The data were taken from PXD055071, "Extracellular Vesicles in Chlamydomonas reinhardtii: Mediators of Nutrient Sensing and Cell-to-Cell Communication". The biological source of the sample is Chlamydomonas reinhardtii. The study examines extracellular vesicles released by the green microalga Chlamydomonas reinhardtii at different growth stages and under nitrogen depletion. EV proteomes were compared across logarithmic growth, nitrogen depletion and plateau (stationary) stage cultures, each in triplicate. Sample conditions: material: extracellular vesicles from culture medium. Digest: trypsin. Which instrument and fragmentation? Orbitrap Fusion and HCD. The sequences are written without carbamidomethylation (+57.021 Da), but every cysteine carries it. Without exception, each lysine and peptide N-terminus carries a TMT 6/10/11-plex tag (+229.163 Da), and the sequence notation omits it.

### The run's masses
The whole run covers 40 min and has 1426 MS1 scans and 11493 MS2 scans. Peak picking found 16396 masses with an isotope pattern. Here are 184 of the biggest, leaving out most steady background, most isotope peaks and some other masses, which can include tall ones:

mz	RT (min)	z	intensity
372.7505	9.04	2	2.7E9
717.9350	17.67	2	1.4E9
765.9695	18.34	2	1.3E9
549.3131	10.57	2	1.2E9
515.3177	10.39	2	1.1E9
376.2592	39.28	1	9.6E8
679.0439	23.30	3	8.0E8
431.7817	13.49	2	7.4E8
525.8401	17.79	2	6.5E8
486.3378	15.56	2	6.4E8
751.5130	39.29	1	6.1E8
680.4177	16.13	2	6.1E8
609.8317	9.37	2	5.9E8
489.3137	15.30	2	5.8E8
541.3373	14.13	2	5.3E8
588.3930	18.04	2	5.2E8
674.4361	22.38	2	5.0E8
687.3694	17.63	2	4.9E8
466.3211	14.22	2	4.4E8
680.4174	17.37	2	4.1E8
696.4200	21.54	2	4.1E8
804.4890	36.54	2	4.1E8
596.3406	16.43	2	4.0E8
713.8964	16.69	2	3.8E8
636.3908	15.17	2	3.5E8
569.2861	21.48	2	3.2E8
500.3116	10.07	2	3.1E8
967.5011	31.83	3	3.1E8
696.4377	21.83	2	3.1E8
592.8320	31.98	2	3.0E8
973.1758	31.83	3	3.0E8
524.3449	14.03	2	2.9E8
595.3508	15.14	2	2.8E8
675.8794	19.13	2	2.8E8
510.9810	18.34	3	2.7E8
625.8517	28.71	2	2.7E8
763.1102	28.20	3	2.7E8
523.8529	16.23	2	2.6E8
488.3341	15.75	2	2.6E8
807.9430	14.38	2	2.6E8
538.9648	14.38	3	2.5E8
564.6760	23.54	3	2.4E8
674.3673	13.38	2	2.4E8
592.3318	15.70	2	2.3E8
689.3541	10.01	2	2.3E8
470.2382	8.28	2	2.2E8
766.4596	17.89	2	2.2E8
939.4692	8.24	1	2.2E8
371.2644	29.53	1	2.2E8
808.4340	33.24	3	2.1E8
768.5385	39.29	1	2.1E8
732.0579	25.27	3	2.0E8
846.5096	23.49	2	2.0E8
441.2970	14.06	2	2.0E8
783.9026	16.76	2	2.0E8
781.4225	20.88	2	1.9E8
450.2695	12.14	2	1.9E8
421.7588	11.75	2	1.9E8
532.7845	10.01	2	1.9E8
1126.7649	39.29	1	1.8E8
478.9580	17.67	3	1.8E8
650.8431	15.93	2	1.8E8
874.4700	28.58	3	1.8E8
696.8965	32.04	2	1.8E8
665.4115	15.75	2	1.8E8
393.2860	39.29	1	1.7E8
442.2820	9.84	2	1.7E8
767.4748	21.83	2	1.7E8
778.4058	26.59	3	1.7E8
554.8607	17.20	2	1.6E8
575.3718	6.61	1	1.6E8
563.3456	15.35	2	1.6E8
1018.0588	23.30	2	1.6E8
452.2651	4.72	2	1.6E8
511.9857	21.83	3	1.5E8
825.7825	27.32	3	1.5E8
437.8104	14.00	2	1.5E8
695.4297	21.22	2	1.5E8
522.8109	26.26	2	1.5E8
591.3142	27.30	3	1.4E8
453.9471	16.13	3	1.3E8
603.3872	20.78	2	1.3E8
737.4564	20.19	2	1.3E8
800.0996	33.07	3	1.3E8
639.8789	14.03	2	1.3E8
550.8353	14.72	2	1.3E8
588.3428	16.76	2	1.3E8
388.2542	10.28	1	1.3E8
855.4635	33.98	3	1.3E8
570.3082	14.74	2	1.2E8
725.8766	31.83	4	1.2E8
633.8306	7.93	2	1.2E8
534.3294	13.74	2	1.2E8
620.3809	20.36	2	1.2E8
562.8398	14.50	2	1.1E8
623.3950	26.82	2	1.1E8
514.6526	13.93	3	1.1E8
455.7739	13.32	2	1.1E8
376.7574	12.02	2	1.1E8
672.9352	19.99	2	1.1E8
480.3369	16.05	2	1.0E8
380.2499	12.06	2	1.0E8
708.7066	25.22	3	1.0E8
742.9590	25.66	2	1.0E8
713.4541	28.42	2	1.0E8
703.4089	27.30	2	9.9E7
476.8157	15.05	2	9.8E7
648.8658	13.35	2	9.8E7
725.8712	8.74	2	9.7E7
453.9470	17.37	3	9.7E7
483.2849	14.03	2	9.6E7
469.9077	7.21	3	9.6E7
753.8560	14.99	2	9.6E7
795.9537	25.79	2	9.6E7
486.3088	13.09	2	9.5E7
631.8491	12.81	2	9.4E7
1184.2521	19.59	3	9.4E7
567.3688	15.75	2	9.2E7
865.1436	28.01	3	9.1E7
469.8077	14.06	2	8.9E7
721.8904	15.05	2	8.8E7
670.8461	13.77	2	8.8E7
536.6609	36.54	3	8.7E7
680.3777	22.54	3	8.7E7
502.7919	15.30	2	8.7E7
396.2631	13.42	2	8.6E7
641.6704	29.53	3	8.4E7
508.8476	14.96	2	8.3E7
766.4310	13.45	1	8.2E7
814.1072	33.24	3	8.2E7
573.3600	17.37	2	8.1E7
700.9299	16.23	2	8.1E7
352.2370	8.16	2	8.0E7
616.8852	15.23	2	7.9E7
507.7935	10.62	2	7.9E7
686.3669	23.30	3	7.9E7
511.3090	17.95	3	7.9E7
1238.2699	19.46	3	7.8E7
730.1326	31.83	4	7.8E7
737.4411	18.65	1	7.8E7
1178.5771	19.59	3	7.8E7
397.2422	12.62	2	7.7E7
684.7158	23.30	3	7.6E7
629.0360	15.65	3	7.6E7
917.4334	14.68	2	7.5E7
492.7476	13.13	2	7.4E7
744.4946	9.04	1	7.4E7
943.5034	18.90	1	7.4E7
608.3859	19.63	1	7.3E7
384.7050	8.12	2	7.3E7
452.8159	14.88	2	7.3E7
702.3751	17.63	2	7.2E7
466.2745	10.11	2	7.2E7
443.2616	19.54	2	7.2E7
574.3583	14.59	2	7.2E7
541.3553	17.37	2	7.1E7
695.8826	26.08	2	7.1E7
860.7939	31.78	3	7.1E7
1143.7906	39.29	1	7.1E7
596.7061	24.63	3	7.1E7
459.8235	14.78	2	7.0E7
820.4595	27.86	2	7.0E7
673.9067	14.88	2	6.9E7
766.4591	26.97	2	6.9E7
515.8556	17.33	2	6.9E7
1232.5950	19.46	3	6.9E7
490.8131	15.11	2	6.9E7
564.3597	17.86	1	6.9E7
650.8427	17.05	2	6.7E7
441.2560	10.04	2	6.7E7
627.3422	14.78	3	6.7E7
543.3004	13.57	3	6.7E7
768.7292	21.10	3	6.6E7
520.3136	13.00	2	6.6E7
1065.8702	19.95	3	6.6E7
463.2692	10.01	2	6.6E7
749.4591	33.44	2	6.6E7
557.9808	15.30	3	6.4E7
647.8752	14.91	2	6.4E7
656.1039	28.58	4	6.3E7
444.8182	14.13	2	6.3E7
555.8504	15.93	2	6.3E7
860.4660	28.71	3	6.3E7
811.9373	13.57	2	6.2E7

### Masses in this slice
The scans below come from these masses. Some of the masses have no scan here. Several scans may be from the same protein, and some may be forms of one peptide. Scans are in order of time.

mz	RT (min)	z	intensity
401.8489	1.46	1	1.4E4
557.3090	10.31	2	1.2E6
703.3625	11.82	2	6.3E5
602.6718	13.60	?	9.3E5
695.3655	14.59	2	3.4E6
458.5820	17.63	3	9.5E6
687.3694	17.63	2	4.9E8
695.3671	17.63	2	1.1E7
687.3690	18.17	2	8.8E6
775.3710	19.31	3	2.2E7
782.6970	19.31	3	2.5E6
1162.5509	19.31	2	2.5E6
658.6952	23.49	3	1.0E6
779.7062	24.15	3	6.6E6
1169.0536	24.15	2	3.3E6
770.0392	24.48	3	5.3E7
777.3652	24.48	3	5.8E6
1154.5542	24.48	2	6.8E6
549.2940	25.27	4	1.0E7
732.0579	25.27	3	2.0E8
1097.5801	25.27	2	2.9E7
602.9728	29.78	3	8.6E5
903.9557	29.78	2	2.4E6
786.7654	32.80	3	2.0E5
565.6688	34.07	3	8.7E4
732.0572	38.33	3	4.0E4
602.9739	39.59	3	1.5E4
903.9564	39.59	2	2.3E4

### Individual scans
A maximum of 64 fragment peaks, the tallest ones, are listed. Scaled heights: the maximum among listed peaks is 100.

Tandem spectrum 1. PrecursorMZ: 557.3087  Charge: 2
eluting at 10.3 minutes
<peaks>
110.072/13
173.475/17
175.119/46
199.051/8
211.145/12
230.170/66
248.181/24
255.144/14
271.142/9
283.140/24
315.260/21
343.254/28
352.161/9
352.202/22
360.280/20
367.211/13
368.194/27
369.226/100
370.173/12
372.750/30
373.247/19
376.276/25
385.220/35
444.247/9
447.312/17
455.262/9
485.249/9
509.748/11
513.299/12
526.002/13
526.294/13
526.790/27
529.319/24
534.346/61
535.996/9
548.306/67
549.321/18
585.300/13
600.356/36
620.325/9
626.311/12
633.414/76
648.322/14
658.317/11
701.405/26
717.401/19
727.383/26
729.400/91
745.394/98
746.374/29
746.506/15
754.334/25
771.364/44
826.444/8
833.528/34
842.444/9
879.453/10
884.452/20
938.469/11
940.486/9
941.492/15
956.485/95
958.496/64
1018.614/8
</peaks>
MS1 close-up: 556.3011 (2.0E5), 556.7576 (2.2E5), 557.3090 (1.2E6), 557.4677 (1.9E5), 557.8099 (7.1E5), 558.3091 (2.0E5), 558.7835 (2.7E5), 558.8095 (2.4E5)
Likeliest peptide: IGEAEP[Oxidation]PR (prob. 0.45) or IGEAEPP[Oxidation]R (prob. 0.25) or other (prob. 0.30)
Source protein: Cell wall glycoprotein GP2 (gp2, A1KR25), if the peptide is right
Assigned peaks under the best match:
* 175.119 = y1
* 230.170 = intact tag
* 255.144 = y2-NH3
* 315.260 = a1
* 343.254 = b1
* 367.211 = y3-H2O
* 368.194 = y3-NH3
* 385.220 = y3
* 529.319 = b3
* 548.306 = parent-H2O^2+
* 585.300 = y5
* 600.356 = b4
* 701.405 = a5
* 729.400 = b5
* 754.334 = y7-NH3
* 771.364 = y7
* 842.444 = b6

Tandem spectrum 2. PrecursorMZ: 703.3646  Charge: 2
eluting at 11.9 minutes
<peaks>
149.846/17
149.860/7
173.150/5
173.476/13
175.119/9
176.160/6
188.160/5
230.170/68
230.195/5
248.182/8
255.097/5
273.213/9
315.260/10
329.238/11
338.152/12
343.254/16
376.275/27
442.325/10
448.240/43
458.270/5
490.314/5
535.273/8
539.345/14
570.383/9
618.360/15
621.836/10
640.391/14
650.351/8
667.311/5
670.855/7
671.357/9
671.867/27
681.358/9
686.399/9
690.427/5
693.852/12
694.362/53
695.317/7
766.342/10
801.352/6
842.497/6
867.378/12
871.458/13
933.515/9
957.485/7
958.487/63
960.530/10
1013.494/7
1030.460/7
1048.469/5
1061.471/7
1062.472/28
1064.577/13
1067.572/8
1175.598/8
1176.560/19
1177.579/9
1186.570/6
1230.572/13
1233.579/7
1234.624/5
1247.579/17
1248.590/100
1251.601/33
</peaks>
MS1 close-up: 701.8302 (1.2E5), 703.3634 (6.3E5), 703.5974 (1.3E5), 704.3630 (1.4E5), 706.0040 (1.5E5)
Likeliest peptide: W[Dioxidation]SCATYK (prob. 0.90)
Source protein: Cell wall glycoprotein GP2 (gp2, A1KR25)
Assigned peaks:
* 230.170 = intact tag
* 376.275 = y1
* 448.240 = b1
* 535.273 = b2
* 539.345 = y2
* 640.391 = y3
* 667.311 = a3
* 694.362 = parent-H2O^2+
* 766.342 = b4
* 867.378 = b5
* 871.458 = y5
* 958.487 = y6
* 1030.460 = b6

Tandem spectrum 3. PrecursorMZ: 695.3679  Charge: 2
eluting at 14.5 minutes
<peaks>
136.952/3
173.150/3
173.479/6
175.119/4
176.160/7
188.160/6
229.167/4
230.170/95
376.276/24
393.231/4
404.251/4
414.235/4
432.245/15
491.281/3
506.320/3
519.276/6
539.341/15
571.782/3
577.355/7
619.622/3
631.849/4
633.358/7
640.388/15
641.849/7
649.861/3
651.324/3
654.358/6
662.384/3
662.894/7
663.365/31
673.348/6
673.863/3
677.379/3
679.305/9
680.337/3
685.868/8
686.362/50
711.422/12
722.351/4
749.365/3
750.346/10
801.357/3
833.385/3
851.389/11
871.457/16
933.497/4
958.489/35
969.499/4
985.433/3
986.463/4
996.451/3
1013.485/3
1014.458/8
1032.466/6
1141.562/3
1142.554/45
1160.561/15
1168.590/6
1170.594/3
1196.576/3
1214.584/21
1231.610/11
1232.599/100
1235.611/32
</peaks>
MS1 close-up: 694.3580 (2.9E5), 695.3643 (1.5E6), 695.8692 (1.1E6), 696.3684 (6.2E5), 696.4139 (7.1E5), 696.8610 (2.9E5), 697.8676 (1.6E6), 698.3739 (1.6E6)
Against scan 2, the neutral mass is about 15.99 Da lighter. Shared peaks include that scan's y1, y2, y3, y5 and y6. Shifted by that mass: scan 2's b1 to 432.245, b2 to 519.276, b4 to 750.346, b5 to 851.389, b6 to 1014.458.
Likeliest peptide: W[Oxidation]SCATYK (prob. 0.90)
Source protein: Cell wall glycoprotein GP2 (gp2, A1KR25)
Assigned peaks:
* 230.170 = intact tag
* 376.276 = y1
* 404.251 = a1
* 432.245 = b1
* 491.281 = a2
* 519.276 = b2
* 539.341 = y2
* 640.388 = y3
* 679.305 = b3
* 686.362 = parent-H2O^2+
* 711.422 = y4
* 722.351 = a4
* 750.346 = b4
* 833.385 = b5-H2O
* 851.389 = b5
* 871.457 = y5
* 958.489 = y6
* 986.463 = a6
* 996.451 = b6-H2O
* 1014.458 = b6

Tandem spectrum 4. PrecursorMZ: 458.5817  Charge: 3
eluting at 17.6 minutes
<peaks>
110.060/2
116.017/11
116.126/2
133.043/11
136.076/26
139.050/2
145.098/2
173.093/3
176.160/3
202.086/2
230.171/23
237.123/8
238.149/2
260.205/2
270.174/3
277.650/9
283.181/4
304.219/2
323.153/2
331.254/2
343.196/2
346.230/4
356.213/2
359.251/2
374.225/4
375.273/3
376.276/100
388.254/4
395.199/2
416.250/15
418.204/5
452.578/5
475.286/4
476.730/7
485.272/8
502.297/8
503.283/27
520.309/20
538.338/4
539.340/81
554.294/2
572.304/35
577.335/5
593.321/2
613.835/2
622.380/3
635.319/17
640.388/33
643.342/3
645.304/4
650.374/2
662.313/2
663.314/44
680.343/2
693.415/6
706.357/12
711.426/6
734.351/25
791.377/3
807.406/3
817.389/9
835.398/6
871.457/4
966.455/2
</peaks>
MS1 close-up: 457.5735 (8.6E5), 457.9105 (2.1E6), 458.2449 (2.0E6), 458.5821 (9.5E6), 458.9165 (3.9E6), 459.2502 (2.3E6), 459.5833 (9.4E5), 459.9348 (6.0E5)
Relative to scan 3, the neutral mass is about 16.00 Da lighter. The peaks in common include scan 3's y1, y2, y3, y4 and y5. Shifted by that mass: that scan's b1 to 416.250, b2 to 503.283, b3 to 663.314, b4 to 734.351, b5 to 835.398.
Likeliest peptide: WSCATYK (prob. 0.99)
Source protein: Cell wall glycoprotein GP2 (gp2, A1KR25)
Assigned peaks:
* 133.043 = imm(C(cam))
* 136.076 = imm(Y)
* 145.098 = int(AT-CO)
* 173.093 = int(AT)
* 230.171 = intact tag
* 270.174 = y2^2+
* 356.213 = y4^2+
* 359.251 = y1-NH3
* 376.276 = y1
* 388.254 = a1
* 416.250 = b1
* 452.578 = parent-H2O^3+
* 475.286 = a2
* 485.272 = b2-H2O
* 503.283 = b2
* 539.340 = y2
* 622.380 = y3-H2O
* 635.319 = a3
* 640.388 = y3
* 645.304 = b3-H2O
* 663.314 = b3
* 693.415 = y4-H2O
* 706.357 = a4
* 711.426 = y4
* 734.351 = b4
* 807.406 = a5
* 817.389 = b5-H2O
* 835.398 = b5
* 871.457 = y5

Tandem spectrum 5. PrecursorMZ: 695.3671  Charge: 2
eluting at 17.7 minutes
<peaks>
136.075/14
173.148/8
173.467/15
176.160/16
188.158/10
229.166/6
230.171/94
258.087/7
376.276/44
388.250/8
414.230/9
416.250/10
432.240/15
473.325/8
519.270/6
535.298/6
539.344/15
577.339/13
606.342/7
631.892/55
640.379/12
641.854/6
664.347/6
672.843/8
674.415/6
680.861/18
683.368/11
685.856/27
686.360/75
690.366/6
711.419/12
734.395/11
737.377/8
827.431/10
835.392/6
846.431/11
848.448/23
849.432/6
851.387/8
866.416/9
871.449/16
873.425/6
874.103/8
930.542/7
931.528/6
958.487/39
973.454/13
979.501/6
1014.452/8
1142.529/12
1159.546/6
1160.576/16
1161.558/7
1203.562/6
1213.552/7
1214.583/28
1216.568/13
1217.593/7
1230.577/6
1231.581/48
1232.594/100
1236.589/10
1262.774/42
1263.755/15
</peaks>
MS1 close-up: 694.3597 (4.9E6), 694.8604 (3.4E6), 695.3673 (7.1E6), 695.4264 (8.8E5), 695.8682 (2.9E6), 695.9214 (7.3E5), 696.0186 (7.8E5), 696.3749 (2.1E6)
The same precursor as scan 3, but 3 min later. Shared peaks include scan 3's b5, b6, y1, y2, y3, y4, y5 and y6.
Likeliest peptide: W[Oxidation]SCATYK (prob. 0.90)
Source protein: Cell wall glycoprotein GP2 (gp2, A1KR25)
Assigned peaks:
* 136.075 = imm(Y)
* 230.171 = intact tag
* 376.276 = y1
* 432.240 = b1
* 519.270 = b2
* 539.344 = y2
* 640.379 = y3
* 686.360 = parent-H2O^2+
* 711.419 = y4
* 851.387 = b5
* 871.449 = y5
* 958.487 = y6
* 1014.452 = b6

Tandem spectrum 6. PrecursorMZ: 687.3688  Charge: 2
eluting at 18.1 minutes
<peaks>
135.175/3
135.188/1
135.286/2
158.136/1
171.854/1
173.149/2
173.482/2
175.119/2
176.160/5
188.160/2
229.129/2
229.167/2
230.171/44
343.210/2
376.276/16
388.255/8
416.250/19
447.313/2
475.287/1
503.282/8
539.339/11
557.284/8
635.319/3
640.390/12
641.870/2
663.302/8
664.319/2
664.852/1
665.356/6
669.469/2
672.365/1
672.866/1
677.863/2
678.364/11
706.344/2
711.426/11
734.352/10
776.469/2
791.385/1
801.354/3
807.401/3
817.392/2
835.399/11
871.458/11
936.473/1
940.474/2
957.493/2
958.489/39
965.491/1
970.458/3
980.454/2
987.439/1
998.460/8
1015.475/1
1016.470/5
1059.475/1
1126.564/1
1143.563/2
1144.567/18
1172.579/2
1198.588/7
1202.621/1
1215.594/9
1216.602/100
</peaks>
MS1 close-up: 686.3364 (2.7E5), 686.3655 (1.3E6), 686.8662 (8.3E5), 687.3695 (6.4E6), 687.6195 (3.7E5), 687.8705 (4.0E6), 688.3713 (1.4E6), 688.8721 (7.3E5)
Same neutral mass as scan 4, in a different charge state and at about the same time. The peaks in common include that scan's b2, b4, b5, y1, y2, y3, y4 and y5.
Likeliest peptide: WSCATYK (prob. 0.99)
Source protein: Cell wall glycoprotein GP2 (gp2, A1KR25)
Assigned peaks:
* 230.171 = intact tag
* 376.276 = y1
* 388.255 = a1
* 416.250 = b1
* 475.287 = a2
* 503.282 = b2
* 539.339 = y2
* 635.319 = a3
* 640.390 = y3
* 678.364 = parent-H2O^2+
* 711.426 = y4
* 734.352 = b4
* 807.401 = a5
* 817.392 = b5-H2O
* 835.399 = b5
* 871.458 = y5
* 940.474 = y6-H2O
* 958.489 = y6
* 980.454 = b6-H2O
* 998.460 = b6

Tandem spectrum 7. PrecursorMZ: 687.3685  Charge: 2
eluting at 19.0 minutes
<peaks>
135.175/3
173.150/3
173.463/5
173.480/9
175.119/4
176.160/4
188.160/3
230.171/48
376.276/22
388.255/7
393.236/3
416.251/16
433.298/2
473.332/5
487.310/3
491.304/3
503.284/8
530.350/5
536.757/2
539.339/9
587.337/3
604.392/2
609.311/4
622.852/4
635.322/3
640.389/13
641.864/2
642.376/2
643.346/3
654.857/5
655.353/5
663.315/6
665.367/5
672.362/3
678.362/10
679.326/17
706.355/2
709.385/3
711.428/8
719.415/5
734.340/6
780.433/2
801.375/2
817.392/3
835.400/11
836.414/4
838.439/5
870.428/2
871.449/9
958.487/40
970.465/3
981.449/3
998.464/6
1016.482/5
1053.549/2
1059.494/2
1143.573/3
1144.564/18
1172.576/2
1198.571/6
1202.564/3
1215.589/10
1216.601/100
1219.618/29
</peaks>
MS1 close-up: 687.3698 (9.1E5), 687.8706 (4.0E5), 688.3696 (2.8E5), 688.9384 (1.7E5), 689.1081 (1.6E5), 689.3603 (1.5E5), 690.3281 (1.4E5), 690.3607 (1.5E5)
Same precursor as scan 6. The peaks in common include that scan's b5, b6, y1, y2, y3, y4, y5 and y6.
Likeliest peptide: WSCATYK (prob. 0.99)
Source protein: Cell wall glycoprotein GP2 (gp2, A1KR25)
Assigned peaks:
* 230.171 = intact tag
* 376.276 = y1
* 388.255 = a1
* 416.251 = b1
* 503.284 = b2
* 539.339 = y2
* 635.322 = a3
* 640.389 = y3
* 663.315 = b3
* 678.362 = parent-H2O^2+
* 711.428 = y4
* 817.392 = b5-H2O
* 835.400 = b5
* 871.449 = y5
* 958.487 = y6
* 970.465 = a6
* 998.464 = b6

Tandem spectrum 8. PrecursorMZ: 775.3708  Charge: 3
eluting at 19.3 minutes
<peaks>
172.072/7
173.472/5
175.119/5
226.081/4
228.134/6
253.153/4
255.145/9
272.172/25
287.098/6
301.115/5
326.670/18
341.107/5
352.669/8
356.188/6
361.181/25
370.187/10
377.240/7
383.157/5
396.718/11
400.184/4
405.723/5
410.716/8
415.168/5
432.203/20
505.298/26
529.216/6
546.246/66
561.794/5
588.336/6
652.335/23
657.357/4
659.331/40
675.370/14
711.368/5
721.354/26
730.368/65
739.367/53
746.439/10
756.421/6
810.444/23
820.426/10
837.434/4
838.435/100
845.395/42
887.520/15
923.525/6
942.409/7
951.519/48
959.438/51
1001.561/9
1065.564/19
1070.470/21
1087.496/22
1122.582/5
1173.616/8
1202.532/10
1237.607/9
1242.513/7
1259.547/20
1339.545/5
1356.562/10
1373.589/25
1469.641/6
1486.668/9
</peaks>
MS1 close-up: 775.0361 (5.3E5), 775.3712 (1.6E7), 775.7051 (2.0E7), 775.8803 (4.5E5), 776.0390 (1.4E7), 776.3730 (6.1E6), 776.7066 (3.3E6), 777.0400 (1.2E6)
Likeliest peptide: FQM[Oxidation]SVINGDQNDAINCPR (prob. 0.99)
Source protein: Cell wall glycoprotein GP2 (gp2, A1KR25)
Assigned peaks:
* 172.072 = int(NG)
* 175.119 = y1
* 228.134 = int(IN)
* 255.145 = y2-NH3
* 272.172 = y2
* 287.098 = int(NGD)
* 301.115 = int(GDQ)
* 377.240 = b1
* 400.184 = int(INGD)
* 432.203 = y3
* 505.298 = b2
* 529.216 = y4-NH3
* 546.246 = y4
* 588.336 = b3-CH4SO
* 652.335 = b3
* 659.331 = y5
* 675.370 = b4-CH4SO
* 711.368 = a4
* 721.354 = b4-H2O
* 730.368 = y6
* 739.367 = b4
* 810.444 = a5
* 820.426 = b5-H2O
* 838.435 = b5
* 845.395 = y7
* 887.520 = b6-CH4SO
* 923.525 = a6
* 942.409 = y8-NH3
* 951.519 = b6
* 959.438 = y8
* 1001.561 = b7-CH4SO
* 1065.564 = b7
* 1070.470 = y9-NH3
* 1087.496 = y9
* 1122.582 = b8
* 1173.616 = b9-CH4SO
* 1202.532 = y10
* 1237.607 = b9
* 1242.513 = y11-NH3
* 1259.547 = y11
* 1356.562 = y12-NH3
* 1373.589 = y12
* 1469.641 = y13-NH3
* 1486.668 = y13

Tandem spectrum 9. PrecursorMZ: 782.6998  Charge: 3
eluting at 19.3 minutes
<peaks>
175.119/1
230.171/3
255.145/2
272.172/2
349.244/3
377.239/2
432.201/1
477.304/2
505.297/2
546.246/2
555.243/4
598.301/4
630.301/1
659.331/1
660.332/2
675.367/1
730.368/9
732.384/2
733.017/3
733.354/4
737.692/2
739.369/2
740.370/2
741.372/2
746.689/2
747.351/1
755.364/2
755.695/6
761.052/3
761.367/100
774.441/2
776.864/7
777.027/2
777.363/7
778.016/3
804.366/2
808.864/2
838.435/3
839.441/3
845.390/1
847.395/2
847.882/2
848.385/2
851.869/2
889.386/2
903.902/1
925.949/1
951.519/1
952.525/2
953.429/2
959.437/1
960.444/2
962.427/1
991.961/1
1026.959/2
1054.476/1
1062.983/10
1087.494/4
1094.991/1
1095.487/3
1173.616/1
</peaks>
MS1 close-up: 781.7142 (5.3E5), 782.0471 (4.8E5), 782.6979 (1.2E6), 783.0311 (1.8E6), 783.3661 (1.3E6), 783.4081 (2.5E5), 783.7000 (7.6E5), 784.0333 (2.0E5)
Against scan 8, this peptide measures about 21.99 Da heavier. Shared peaks include scan 8's y2, y3, y4, y5, y6, y7, y8 and y9.
Likeliest peptide: FQM[Oxidation]SVINGDQNDAINCPR with a sodium ion in place of a proton (+21.982 Da); the site is not settled (prob. 0.90)
Source protein: Cell wall glycoprotein GP2 (gp2, A1KR25)
Assigned peaks:
* 175.119 = y1
* 230.171 = intact tag
* 255.145 = y2-NH3
* 272.172 = y2
* 349.244 = a1
* 377.239 = b1
* 432.201 = y3
* 477.304 = a2
* 505.297 = b2
* 546.246 = y4
* 659.331 = y5
* 675.367 = b4-CH4SO
* 730.368 = y6
* 739.369 = b4
* 761.367 = parent-CH4SO^3+
* 774.441 = b5-CH4SO
* 777.027 = parent-NH3^3+
* 804.366 = y14^2+
* 838.435 = b5
* 839.441 = b5 isotope
* 845.390 = y7
* 847.882 = y15^2+
* 848.385 = y15^2+ isotope
* 951.519 = b6
* 959.437 = y8
* 1087.494 = y9

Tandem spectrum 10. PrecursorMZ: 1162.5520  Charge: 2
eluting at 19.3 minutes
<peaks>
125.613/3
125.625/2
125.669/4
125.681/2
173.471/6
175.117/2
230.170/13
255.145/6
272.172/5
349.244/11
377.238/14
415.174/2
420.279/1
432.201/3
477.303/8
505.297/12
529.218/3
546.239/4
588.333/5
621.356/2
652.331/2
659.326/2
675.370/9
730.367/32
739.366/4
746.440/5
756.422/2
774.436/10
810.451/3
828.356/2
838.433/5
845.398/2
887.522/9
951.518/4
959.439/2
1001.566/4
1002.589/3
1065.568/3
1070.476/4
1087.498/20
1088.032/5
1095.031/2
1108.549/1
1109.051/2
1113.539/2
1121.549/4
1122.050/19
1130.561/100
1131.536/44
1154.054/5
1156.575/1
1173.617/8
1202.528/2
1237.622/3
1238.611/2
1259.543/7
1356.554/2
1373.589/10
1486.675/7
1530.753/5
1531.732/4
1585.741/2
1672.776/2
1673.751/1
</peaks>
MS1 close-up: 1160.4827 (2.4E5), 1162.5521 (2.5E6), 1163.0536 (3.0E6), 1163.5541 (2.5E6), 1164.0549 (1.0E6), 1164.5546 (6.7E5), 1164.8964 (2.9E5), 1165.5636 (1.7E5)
The same neutral mass as scan 8, in a different charge state and at about the same time. Shared peaks include scan 8's y6, y7, y8, y9, y10, y11, y12 and y13.
Likeliest peptide: FQM[Oxidation]SVINGDQNDAINCPR (prob. 0.99)
Source protein: Cell wall glycoprotein GP2 (gp2, A1KR25)
Assigned peaks:
* 175.117 = y1
* 230.170 = intact tag
* 255.145 = y2-NH3
* 272.172 = y2
* 349.244 = a1
* 377.238 = b1
* 415.174 = y3-NH3
* 432.201 = y3
* 477.303 = a2
* 505.297 = b2
* 529.218 = y4-NH3
* 546.239 = y4
* 588.333 = b3-CH4SO
* 652.331 = b3
* 659.326 = y5
* 675.370 = b4-CH4SO
* 730.367 = y6
* 739.366 = b4
* 774.436 = b5-CH4SO
* 838.433 = b5
* 845.398 = y7
* 887.522 = b6-CH4SO
* 951.518 = b6
* 959.439 = y8
* 1001.566 = b7-CH4SO
* 1065.568 = b7
* 1070.476 = y9-NH3
* 1087.498 = y9
* 1130.561 = parent-CH4SO^2+
* 1154.054 = parent-NH3^2+
* 1173.617 = b9-CH4SO
* 1202.528 = y10
* 1237.622 = b9
* 1259.543 = y11
* 1356.554 = y12-NH3
* 1373.589 = y12
* 1486.675 = y13
* 1585.741 = y14
* 1672.776 = y15

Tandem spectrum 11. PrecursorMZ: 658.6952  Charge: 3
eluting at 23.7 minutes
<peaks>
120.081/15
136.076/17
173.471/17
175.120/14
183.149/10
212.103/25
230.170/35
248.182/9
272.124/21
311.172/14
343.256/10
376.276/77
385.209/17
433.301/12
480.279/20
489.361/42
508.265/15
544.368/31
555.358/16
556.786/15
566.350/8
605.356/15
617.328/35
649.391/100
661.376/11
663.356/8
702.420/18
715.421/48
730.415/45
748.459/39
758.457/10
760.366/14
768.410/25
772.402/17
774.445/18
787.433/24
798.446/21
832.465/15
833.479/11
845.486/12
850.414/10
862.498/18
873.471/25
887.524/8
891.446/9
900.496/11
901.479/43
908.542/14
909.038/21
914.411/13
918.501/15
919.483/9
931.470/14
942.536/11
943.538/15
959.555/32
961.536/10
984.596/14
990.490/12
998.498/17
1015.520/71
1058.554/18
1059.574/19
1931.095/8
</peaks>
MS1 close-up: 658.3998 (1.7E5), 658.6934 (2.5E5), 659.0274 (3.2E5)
Likeliest peptide: LGCGIGNNPNVCLK (prob. 0.99)
Source protein: Cell wall glycoprotein GP2 (gp2, A1KR25)
Assigned peaks:
* 212.103 = int(NP)
* 230.170 = intact tag
* 311.172 = int(PNV)
* 343.256 = b1
* 376.276 = y1
* 480.279 = y6^2+
* 489.361 = y2
* 617.328 = b4
* 649.391 = y3
* 702.420 = a5
* 730.415 = b5
* 748.459 = y4
* 787.433 = b6
* 862.498 = y5
* 901.479 = b7
* 942.536 = y6-NH3
* 959.555 = y6
* 998.498 = b8-NH3
* 1015.520 = b8

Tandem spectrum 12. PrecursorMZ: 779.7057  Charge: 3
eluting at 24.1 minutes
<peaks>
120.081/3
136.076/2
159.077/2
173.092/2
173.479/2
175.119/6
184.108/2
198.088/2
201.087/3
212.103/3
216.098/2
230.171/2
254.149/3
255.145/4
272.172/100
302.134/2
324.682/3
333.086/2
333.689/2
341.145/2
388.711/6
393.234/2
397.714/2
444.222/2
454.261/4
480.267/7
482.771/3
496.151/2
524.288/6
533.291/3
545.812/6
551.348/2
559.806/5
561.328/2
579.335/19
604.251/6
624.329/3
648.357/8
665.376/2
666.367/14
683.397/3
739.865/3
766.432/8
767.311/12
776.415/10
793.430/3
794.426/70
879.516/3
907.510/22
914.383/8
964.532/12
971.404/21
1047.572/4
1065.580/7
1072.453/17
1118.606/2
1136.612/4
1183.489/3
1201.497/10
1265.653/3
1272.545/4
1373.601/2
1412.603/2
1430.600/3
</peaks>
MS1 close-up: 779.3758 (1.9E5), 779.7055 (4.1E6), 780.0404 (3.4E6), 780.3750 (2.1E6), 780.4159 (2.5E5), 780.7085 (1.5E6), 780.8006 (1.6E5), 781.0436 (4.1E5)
Likeliest peptide: YSVSQIGTAETGFYCGDPR (prob. 0.99)
Source protein: Cell wall glycoprotein GP2 (gp2, A1KR25)
Assigned peaks:
* 120.081 = imm(F)
* 136.076 = imm(Y)
* 159.077 = int(GT)
* 173.092 = int(TA)
* 175.119 = y1
* 198.088 = int(SQ-H2O)
* 201.087 = int(AE)
* 216.098 = int(SQ)
* 230.171 = intact tag
* 255.145 = y2-NH3
* 272.172 = y2
* 302.134 = int(TAE)
* 333.086 = int(CGD)
* 393.234 = b1
* 444.222 = y4
* 480.267 = b2
* 496.151 = int(YCGD)
* 561.328 = b3-H2O
* 579.335 = b3
* 604.251 = y5
* 648.357 = b4-H2O
* 666.367 = b4
* 766.432 = a5
* 767.311 = y6
* 776.415 = b5-H2O
* 794.426 = b5
* 879.516 = a6
* 907.510 = b6
* 914.383 = y7
* 964.532 = b7
* 971.404 = y8
* 1047.572 = b8-H2O
* 1065.580 = b8
* 1072.453 = y9
* 1118.606 = b9-H2O
* 1136.612 = b9
* 1183.489 = y10-H2O
* 1201.497 = y10
* 1265.653 = b10
* 1412.603 = y13-H2O
* 1430.600 = y13

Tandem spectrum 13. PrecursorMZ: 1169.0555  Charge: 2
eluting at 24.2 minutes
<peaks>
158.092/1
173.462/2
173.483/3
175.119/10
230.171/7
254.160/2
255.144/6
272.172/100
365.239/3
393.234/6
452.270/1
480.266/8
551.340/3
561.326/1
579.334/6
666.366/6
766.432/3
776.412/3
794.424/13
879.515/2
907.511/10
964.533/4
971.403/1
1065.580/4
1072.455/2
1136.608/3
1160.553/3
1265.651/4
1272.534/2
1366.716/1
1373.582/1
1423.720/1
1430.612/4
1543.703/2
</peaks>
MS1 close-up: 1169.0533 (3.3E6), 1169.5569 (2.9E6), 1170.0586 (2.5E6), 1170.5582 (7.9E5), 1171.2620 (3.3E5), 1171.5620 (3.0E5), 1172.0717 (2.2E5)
Same neutral mass as scan 12, at another charge and at about the same time. Shared peaks include that scan's b8, b9, b10, y1, y2, y8, y9 and y13.
Likeliest peptide: YSVSQIGTAETGFYCGDPR (prob. 0.99)
Source protein: Cell wall glycoprotein GP2 (gp2, A1KR25)
Assigned peaks:
* 158.092 = y1-NH3
* 175.119 = y1
* 230.171 = intact tag
* 254.160 = y2-H2O
* 255.144 = y2-NH3
* 272.172 = y2
* 365.239 = a1
* 393.234 = b1
* 452.270 = a2
* 480.266 = b2
* 551.340 = a3
* 561.326 = b3-H2O
* 579.334 = b3
* 666.366 = b4
* 766.432 = a5
* 776.412 = b5-H2O
* 794.424 = b5
* 879.515 = a6
* 907.511 = b6
* 964.533 = b7
* 971.403 = y8
* 1065.580 = b8
* 1072.455 = y9
* 1136.608 = b9
* 1160.553 = parent-NH3^2+
* 1265.651 = b10
* 1272.534 = y11
* 1366.716 = b11
* 1373.582 = y12
* 1423.720 = b12
* 1430.612 = y13
* 1543.703 = y14

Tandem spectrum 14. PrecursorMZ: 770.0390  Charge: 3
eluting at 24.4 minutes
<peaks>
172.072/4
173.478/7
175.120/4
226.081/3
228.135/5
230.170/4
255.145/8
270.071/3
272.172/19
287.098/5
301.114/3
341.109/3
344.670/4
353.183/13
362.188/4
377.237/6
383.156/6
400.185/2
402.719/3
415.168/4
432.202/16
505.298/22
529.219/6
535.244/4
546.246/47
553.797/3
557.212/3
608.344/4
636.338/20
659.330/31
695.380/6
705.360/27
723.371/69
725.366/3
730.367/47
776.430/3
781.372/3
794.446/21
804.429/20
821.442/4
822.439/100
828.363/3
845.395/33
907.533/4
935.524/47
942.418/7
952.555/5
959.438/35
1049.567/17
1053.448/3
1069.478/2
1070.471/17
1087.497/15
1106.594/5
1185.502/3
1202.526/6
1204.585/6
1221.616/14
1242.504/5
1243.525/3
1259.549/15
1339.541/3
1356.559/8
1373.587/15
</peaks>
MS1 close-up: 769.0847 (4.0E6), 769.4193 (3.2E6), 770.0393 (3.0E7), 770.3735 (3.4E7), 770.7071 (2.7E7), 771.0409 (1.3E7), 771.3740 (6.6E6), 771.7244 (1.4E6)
Against scan 10, this peptide measures about 15.99 Da lighter. Recurring here: that scan's y5, y6, y7, y8, y9, y10, y11 and y12. Moved by the same mass: that scan's b3 to 636.338, b4 to 723.371, b5 to 822.439, b6 to 935.524, b7 to 1049.567.
Likeliest peptide: FQMSVINGDQNDAINCPR (prob. 0.99)
Source protein: Cell wall glycoprotein GP2 (gp2, A1KR25)
Assigned peaks:
* 172.072 = int(NG)
* 175.120 = y1
* 228.135 = int(IN)
* 230.170 = intact tag
* 255.145 = y2-NH3
* 272.172 = y2
* 287.098 = int(NGD)
* 301.114 = int(GDQ)
* 377.237 = b1
* 400.185 = int(INGD)
* 432.202 = y3
* 505.298 = b2
* 529.219 = y4-NH3
* 535.244 = y9-H2O^2+
* 546.246 = y4
* 608.344 = a3
* 636.338 = b3
* 659.330 = y5
* 695.380 = a4
* 705.360 = b4-H2O
* 723.371 = b4
* 730.367 = y6
* 794.446 = a5
* 804.429 = b5-H2O
* 822.439 = b5
* 828.363 = y7-NH3
* 845.395 = y7
* 907.533 = a6
* 935.524 = b6
* 942.418 = y8-NH3
* 959.438 = y8
* 1049.567 = b7
* 1069.478 = y9-H2O
* 1070.471 = y9-NH3
* 1087.497 = y9
* 1106.594 = b8
* 1185.502 = y10-NH3
* 1202.526 = y10
* 1204.585 = b9-NH3
* 1221.616 = b9
* 1259.549 = y11
* 1356.559 = y12-NH3
* 1373.587 = y12

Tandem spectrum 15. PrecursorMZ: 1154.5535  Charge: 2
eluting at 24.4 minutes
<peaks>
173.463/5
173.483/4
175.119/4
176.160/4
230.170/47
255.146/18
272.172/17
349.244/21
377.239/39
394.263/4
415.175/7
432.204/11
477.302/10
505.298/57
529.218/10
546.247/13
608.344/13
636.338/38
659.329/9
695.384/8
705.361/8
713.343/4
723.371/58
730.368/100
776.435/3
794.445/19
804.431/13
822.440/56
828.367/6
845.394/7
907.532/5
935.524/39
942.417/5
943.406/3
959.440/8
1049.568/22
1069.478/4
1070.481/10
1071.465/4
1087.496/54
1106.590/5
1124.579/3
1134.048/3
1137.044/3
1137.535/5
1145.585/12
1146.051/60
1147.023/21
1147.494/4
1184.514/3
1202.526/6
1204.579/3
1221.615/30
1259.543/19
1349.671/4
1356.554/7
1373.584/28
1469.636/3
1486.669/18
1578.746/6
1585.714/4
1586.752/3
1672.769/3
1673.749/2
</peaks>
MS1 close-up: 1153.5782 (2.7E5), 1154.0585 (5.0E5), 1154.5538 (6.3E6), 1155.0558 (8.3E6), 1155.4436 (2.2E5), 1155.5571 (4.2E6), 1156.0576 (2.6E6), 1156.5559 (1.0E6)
Same neutral mass as scan 14, at another charge and at about the same time. The peaks in common include that scan's y5, y6, y7, y8, y9, y10, y11 and y12.
Likeliest peptide: FQMSVINGDQNDAINCPR (prob. 0.99)
Source protein: Cell wall glycoprotein GP2 (gp2, A1KR25)
Assigned peaks:
* 175.119 = y1
* 230.170 = intact tag
* 255.146 = y2-NH3
* 272.172 = y2
* 349.244 = a1
* 377.239 = b1
* 415.175 = y3-NH3
* 432.204 = y3
* 477.302 = a2
* 505.298 = b2
* 529.218 = y4-NH3
* 546.247 = y4
* 608.344 = a3
* 636.338 = b3
* 659.329 = y5
* 705.361 = b4-H2O
* 713.343 = y6-NH3
* 723.371 = b4
* 730.368 = y6
* 794.445 = a5
* 804.431 = b5-H2O
* 822.440 = b5
* 828.367 = y7-NH3
* 845.394 = y7
* 907.532 = a6
* 935.524 = b6
* 942.417 = y8-NH3
* 959.440 = y8
* 1049.568 = b7
* 1069.478 = y9-H2O
* 1087.496 = y9
* 1106.590 = b8
* 1146.051 = parent-NH3^2+
* 1184.514 = y10-H2O
* 1202.526 = y10
* 1204.579 = b9-NH3
* 1221.615 = b9
* 1259.543 = y11
* 1349.671 = b10
* 1356.554 = y12-NH3
* 1373.584 = y12
* 1469.636 = y13-NH3
* 1486.669 = y13
* 1578.746 = b12
* 1672.769 = y15

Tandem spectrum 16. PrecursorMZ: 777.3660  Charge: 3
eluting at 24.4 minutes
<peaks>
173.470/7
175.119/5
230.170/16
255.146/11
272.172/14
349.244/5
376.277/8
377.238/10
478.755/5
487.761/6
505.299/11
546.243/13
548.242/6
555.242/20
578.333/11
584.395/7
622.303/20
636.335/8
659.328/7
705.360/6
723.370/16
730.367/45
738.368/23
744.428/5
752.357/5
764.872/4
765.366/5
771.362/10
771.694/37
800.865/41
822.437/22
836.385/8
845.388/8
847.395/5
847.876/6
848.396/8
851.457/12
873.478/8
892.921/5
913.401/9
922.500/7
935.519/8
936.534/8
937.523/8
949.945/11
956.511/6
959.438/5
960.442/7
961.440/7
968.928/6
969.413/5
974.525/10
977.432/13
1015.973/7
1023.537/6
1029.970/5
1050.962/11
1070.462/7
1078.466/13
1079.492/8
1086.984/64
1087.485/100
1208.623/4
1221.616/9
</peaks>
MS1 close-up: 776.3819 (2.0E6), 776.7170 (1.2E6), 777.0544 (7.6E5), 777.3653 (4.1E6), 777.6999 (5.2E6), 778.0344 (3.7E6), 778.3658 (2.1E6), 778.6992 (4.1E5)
Compared with scan 9, this peptide measures about 16.00 Da lighter. The peaks in common include scan 9's y2, y4, y5, y6, y7, y8, y9 and y15^2+. Moved by the same mass: that scan's b4 to 723.370, b5 to 822.437, b6 to 935.519.
Likeliest peptide: FQMSVINGDQNDAINCPR with a sodium ion in place of a proton (+21.982 Da); the site is not settled (prob. 0.90)
Source protein: Cell wall glycoprotein GP2 (gp2, A1KR25)
Assigned peaks:
* 175.119 = y1
* 230.170 = intact tag
* 255.146 = y2-NH3
* 272.172 = y2
* 349.244 = a1
* 377.238 = b1
* 505.299 = b2
* 546.243 = y4
* 636.335 = b3
* 659.328 = y5
* 705.360 = b4-H2O
* 723.370 = b4
* 730.367 = y6
* 771.362 = parent-H2O^3+
* 771.694 = parent-NH3^3+
* 822.437 = b5
* 845.388 = y7
* 847.876 = y15^2+
* 913.401 = y16^2+
* 935.519 = b6
* 959.438 = y8
* 968.928 = y17-NH3^2+
* 977.432 = y17^2+
* 1070.462 = y9-NH3
* 1087.485 = y9

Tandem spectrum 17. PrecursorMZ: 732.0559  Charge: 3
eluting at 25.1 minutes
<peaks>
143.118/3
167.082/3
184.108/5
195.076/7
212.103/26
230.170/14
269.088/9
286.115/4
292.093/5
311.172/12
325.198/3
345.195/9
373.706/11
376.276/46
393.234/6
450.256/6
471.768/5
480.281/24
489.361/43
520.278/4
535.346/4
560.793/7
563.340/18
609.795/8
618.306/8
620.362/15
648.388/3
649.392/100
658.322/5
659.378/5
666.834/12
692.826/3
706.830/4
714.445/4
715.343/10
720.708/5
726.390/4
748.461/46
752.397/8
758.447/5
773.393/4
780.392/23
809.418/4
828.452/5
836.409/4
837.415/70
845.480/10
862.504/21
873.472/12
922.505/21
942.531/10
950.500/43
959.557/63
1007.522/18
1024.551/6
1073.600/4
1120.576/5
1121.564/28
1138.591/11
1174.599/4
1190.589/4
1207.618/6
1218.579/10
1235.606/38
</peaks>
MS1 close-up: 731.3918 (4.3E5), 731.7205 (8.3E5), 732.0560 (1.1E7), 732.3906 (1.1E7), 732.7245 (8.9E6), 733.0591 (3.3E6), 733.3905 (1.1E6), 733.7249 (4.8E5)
Compared with scan 11, this peptide measures about 220.08 Da heavier. Recurring here: that scan's y1, y2, y3, y4, y5, y6 and y6^2+. Moved by the same mass: scan 11's b1 to 563.340 (b3 here), b4 to 837.415 (b6 here), b5 to 950.500 (b7 here), b6 to 1007.522 (b8 here), b7 to 1121.564 (b9 here).
Likeliest peptide: YGLGCGIGNNPNVCLK (prob. 0.99)
Source protein: Cell wall glycoprotein GP2 (gp2, A1KR25)
Assigned peaks:
* 184.108 = int(NP-CO)
* 212.103 = int(NP)
* 230.170 = intact tag
* 286.115 = int(GNN)
* 311.172 = int(PNV)
* 325.198 = y3^2+
* 376.276 = y1
* 393.234 = b1
* 450.256 = b2
* 471.768 = y6-NH3^2+
* 480.281 = y6^2+
* 489.361 = y2
* 535.346 = a3
* 563.340 = b3
* 620.362 = b4
* 649.392 = y3
* 748.461 = y4
* 752.397 = a5
* 780.392 = b5
* 809.418 = a6
* 837.415 = b6
* 845.480 = y5-NH3
* 862.504 = y5
* 922.505 = a7
* 942.531 = y6-NH3
* 950.500 = b7
* 959.557 = y6
* 1007.522 = b8
* 1073.600 = y7
* 1121.564 = b9
* 1207.618 = a10
* 1218.579 = b10-NH3
* 1235.606 = b10

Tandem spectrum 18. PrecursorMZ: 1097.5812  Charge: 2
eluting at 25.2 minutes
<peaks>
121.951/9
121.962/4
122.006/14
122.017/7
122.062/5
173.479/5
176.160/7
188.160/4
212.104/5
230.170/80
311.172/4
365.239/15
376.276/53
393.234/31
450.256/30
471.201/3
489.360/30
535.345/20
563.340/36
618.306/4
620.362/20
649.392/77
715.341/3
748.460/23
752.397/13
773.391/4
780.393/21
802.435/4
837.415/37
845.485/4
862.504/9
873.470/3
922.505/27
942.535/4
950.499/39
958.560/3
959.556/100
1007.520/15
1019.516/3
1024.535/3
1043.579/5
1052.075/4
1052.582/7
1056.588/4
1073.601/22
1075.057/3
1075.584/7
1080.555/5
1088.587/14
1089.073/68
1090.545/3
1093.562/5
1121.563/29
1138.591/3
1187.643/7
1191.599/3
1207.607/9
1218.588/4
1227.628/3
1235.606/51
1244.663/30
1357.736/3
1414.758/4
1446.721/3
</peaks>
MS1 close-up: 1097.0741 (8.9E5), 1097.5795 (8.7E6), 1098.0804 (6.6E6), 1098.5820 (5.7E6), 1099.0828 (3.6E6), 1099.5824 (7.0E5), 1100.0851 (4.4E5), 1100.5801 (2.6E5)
The same neutral mass as scan 17, at another charge and at about the same time. Recurring here: scan 17's b10, y1, y2, y3, y4, y5, y6 and y7.
Likeliest peptide: YGLGCGIGNNPNVCLK (prob. 0.99)
Source protein: Cell wall glycoprotein GP2 (gp2, A1KR25)
Assigned peaks:
* 212.104 = int(NP)
* 230.170 = intact tag
* 311.172 = int(PNV)
* 365.239 = a1
* 376.276 = y1
* 393.234 = b1
* 450.256 = b2
* 471.201 = int(PNVC)
* 489.360 = y2
* 535.345 = a3
* 563.340 = b3
* 620.362 = b4
* 649.392 = y3
* 748.460 = y4
* 752.397 = a5
* 780.393 = b5
* 837.415 = b6
* 862.504 = y5
* 922.505 = a7
* 942.535 = y6-NH3
* 950.499 = b7
* 959.556 = y6
* 1007.520 = b8
* 1073.601 = y7
* 1089.073 = parent-NH3^2+
* 1093.562 = a9
* 1121.563 = b9
* 1187.643 = y8
* 1207.607 = a10
* 1218.588 = b10-NH3
* 1227.628 = y9-NH3
* 1235.606 = b10
* 1244.663 = y9
* 1414.758 = y11

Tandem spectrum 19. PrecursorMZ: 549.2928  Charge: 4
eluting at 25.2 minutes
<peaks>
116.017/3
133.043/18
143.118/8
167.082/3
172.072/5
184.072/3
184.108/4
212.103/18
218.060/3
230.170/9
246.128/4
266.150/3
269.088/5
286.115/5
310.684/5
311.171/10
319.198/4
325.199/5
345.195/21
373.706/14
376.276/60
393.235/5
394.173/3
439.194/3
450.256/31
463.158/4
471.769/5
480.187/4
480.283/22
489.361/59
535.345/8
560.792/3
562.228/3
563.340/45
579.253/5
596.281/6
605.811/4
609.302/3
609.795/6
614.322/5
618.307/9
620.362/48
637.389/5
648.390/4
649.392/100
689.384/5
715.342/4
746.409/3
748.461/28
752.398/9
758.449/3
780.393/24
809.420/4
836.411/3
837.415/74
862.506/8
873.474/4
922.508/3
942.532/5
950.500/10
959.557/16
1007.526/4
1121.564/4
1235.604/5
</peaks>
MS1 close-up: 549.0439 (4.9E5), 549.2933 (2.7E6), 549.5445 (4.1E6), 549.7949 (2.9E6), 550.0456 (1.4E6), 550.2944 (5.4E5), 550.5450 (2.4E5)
The same neutral mass as scan 17, at another charge and at about the same time. Shared peaks include scan 17's y1, y2, y3, y3^2+, y4, y5, y6 and y6^2+.
Likeliest peptide: YGLGCGIGNNPNVCLK (prob. 0.99)
Source protein: Cell wall glycoprotein GP2 (gp2, A1KR25)
Assigned peaks:
* 133.043 = imm(C(cam))
* 172.072 = int(GN)
* 184.108 = int(NP-CO)
* 212.103 = int(NP)
* 218.060 = int(GC)
* 230.170 = intact tag
* 286.115 = int(GNN)
* 311.171 = int(PNV)
* 325.199 = y3^2+
* 376.276 = y1
* 393.235 = b1
* 450.256 = b2
* 471.769 = y6-NH3^2+
* 480.283 = y6^2+
* 489.361 = y2
* 535.345 = a3
* 563.340 = b3
* 614.322 = y9-NH3^2+
* 620.362 = b4
* 649.392 = y3
* 748.461 = y4
* 752.398 = a5
* 780.393 = b5
* 809.420 = a6
* 837.415 = b6
* 862.506 = y5
* 922.508 = a7
* 942.532 = y6-NH3
* 950.500 = b7
* 959.557 = y6
* 1007.526 = b8
* 1121.564 = b9
* 1235.604 = b10

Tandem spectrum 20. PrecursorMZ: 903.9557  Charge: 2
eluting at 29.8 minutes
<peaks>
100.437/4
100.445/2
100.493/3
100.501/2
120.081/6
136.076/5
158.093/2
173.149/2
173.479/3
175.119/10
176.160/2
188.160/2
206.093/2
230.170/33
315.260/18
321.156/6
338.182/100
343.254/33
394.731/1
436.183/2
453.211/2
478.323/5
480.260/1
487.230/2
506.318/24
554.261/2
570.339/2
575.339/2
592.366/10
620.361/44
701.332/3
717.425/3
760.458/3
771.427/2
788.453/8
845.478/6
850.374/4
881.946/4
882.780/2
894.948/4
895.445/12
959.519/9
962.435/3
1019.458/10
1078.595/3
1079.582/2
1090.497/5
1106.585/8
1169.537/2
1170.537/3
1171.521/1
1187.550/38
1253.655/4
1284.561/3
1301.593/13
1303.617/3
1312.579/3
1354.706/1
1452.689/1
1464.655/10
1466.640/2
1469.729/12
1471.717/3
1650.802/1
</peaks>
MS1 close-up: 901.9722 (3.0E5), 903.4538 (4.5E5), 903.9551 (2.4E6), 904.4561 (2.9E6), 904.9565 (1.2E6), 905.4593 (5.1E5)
Likeliest peptide: LYNPAGGGFFTDYR (prob. 0.99)
Source protein: Cell wall glycoprotein GP2 (gp2, A1KR25)
Assigned peaks:
* 120.081 = imm(F)
* 136.076 = imm(Y)
* 158.093 = y1-NH3
* 175.119 = y1
* 230.170 = intact tag
* 315.260 = a1
* 321.156 = y2-NH3
* 338.182 = y2
* 343.254 = b1
* 436.183 = y3-NH3
* 453.211 = y3
* 478.323 = a2
* 487.230 = int(PAGGGF)
* 506.318 = b2
* 554.261 = y4
* 592.366 = a3
* 620.361 = b3
* 701.332 = y5
* 760.458 = a5
* 771.427 = b5-NH3
* 788.453 = b5
* 845.478 = b6
* 894.948 = parent-H2O^2+
* 895.445 = parent-NH3^2+
* 959.519 = b8
* 962.435 = y8
* 1019.458 = y9
* 1078.595 = a9
* 1090.497 = y10
* 1106.585 = b9
* 1169.537 = y11-H2O
* 1187.550 = y11
* 1253.655 = b10
* 1284.561 = y12-NH3
* 1301.593 = y12
* 1354.706 = b11
* 1452.689 = b12-NH3
* 1464.655 = y13
* 1469.729 = b12

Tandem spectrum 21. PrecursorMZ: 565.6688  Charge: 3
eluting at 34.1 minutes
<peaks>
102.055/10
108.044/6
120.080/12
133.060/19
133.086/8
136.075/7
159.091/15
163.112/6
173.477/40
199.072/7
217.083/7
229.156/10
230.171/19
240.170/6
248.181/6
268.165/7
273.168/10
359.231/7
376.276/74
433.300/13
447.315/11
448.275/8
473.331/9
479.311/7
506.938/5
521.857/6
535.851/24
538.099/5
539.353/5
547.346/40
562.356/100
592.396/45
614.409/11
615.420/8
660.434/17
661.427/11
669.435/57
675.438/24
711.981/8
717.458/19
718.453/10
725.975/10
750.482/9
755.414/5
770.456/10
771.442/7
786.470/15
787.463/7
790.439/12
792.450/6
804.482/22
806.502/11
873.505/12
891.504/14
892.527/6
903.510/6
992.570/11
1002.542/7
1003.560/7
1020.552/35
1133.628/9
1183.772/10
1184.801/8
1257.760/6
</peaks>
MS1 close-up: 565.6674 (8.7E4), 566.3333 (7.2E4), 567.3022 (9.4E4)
Likeliest peptide: FAVLGSSELWK (prob. 0.99)
Source protein: Cell wall glycoprotein GP2 (gp2, A1KR25)
Assigned peaks:
* 102.055 = imm(E)
* 120.080 = imm(F)
* 159.091 = imm(W)
* 199.072 = int(SE-H2O)
* 217.083 = int(SE)
* 230.171 = intact tag
* 273.168 = y2-NH3^2+
* 376.276 = y1
* 448.275 = b2
* 547.346 = b3
* 562.356 = y2
* 660.434 = b4
* 675.438 = y3
* 717.458 = b5
* 786.470 = b6-H2O
* 787.463 = y4-NH3
* 804.482 = b6
* 873.505 = b7-H2O
* 891.504 = b7
* 1002.542 = b8-H2O
* 1020.552 = b8
* 1133.628 = b9

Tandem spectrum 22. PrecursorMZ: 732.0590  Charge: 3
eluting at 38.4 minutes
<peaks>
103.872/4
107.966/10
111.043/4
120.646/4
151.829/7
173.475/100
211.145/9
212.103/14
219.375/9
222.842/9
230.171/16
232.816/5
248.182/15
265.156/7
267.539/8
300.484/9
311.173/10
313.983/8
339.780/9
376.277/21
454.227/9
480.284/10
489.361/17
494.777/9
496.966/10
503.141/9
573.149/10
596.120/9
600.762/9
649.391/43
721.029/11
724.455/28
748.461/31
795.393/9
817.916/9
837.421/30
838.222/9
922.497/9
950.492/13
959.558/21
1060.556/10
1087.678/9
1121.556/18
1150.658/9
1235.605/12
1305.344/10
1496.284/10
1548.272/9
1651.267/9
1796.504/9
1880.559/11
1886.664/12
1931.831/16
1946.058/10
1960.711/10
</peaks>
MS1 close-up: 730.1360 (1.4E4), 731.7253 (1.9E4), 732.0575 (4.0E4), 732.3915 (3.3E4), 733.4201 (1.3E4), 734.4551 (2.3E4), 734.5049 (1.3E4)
Same neutral mass as scan 18, in a different charge state, but 13 min later. Recurring here: that scan's b7, b9, b10, y1, y2, y3, y4 and y6.
Likeliest peptide: YGLGCGIGNNPNVCLK (prob. 0.99)
Source protein: Cell wall glycoprotein GP2 (gp2, A1KR25)
Assigned peaks:
* 230.171 = intact tag
* 311.173 = int(PNV)
* 376.277 = y1
* 480.284 = y6^2+
* 489.361 = y2
* 649.391 = y3
* 748.461 = y4
* 837.421 = b6
* 950.492 = b7
* 959.558 = y6
* 1121.556 = b9
* 1235.605 = b10

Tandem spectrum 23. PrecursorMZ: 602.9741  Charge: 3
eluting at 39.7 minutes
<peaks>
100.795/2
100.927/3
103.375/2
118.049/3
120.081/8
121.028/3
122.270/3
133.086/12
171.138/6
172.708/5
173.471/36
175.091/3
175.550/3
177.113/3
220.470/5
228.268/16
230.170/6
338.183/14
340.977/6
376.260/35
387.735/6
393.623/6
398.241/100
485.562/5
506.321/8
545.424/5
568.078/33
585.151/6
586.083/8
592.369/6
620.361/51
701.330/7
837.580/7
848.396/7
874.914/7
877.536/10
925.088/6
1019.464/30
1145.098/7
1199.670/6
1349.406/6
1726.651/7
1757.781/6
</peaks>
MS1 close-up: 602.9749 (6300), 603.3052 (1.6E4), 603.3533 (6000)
The same neutral mass as scan 20, at another charge, but 10 min later. The peaks in common include scan 20's b2, b3, y2, y5 and y9.
Likeliest peptide: LYNPAGGGFFTDYR (prob. 0.90)
Source protein: Cell wall glycoprotein GP2 (gp2, A1KR25)
Assigned peaks:
* 120.081 = imm(F)
* 230.170 = intact tag
* 338.183 = y2
* 506.321 = b2
* 592.369 = a3
* 620.361 = b3
* 701.330 = y5
* 848.396 = y6
* 1019.464 = y9

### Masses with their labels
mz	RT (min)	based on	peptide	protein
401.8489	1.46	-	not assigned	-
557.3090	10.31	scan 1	IGEAEP[Oxidation]PR (only a guess)	gp2, if the peptide is right
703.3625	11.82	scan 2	W[Dioxidation]SCATYK	gp2
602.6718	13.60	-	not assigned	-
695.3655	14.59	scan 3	W[Oxidation]SCATYK	gp2
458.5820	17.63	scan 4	WSCATYK	gp2
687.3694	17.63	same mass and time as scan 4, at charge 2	WSCATYK	gp2
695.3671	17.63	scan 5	W[Oxidation]SCATYK	gp2
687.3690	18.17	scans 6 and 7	WSCATYK	gp2
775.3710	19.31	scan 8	FQM[Oxidation]SVINGDQNDAINCPR	gp2
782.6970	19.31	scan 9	FQM[Oxidation]SVINGDQNDAINCPR, carrying a sodium ion in place of a proton (+21.982 Da) at an undetermined site	gp2
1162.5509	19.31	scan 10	FQM[Oxidation]SVINGDQNDAINCPR	gp2
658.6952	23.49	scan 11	LGCGIGNNPNVCLK	gp2
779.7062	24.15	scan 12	YSVSQIGTAETGFYCGDPR	gp2
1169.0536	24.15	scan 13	YSVSQIGTAETGFYCGDPR	gp2
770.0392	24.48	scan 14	FQMSVINGDQNDAINCPR	gp2
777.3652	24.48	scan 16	FQMSVINGDQNDAINCPR and a sodium ion in place of a proton (+21.982 Da), position not fixed by the fragments	gp2
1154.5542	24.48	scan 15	FQMSVINGDQNDAINCPR	gp2
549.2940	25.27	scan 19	YGLGCGIGNNPNVCLK	gp2
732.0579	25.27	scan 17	YGLGCGIGNNPNVCLK	gp2
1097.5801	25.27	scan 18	YGLGCGIGNNPNVCLK	gp2
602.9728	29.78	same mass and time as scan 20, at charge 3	LYNPAGGGFFTDYR	gp2
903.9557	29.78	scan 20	LYNPAGGGFFTDYR	gp2
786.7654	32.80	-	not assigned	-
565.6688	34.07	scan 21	FAVLGSSELWK	gp2
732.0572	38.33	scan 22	YGLGCGIGNNPNVCLK	gp2
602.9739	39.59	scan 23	LYNPAGGGFFTDYR	gp2
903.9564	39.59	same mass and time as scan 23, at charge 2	LYNPAGGGFFTDYR	gp2

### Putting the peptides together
- Scans 2, 3, 4, 5, 6, 7, 8, 9, 10, 11, 12, 13, 14, 15, 16, 17, 18, 19, 20, 21, 22 and 23: 7 peptides of Cell wall glycoprotein GP2 (gp2, A1KR25). These scans cover residues 171-177, 231-249, 372-387, 442-452, 823-840 and 917-930 of its 1226 residues. Scan 1 may belong here too.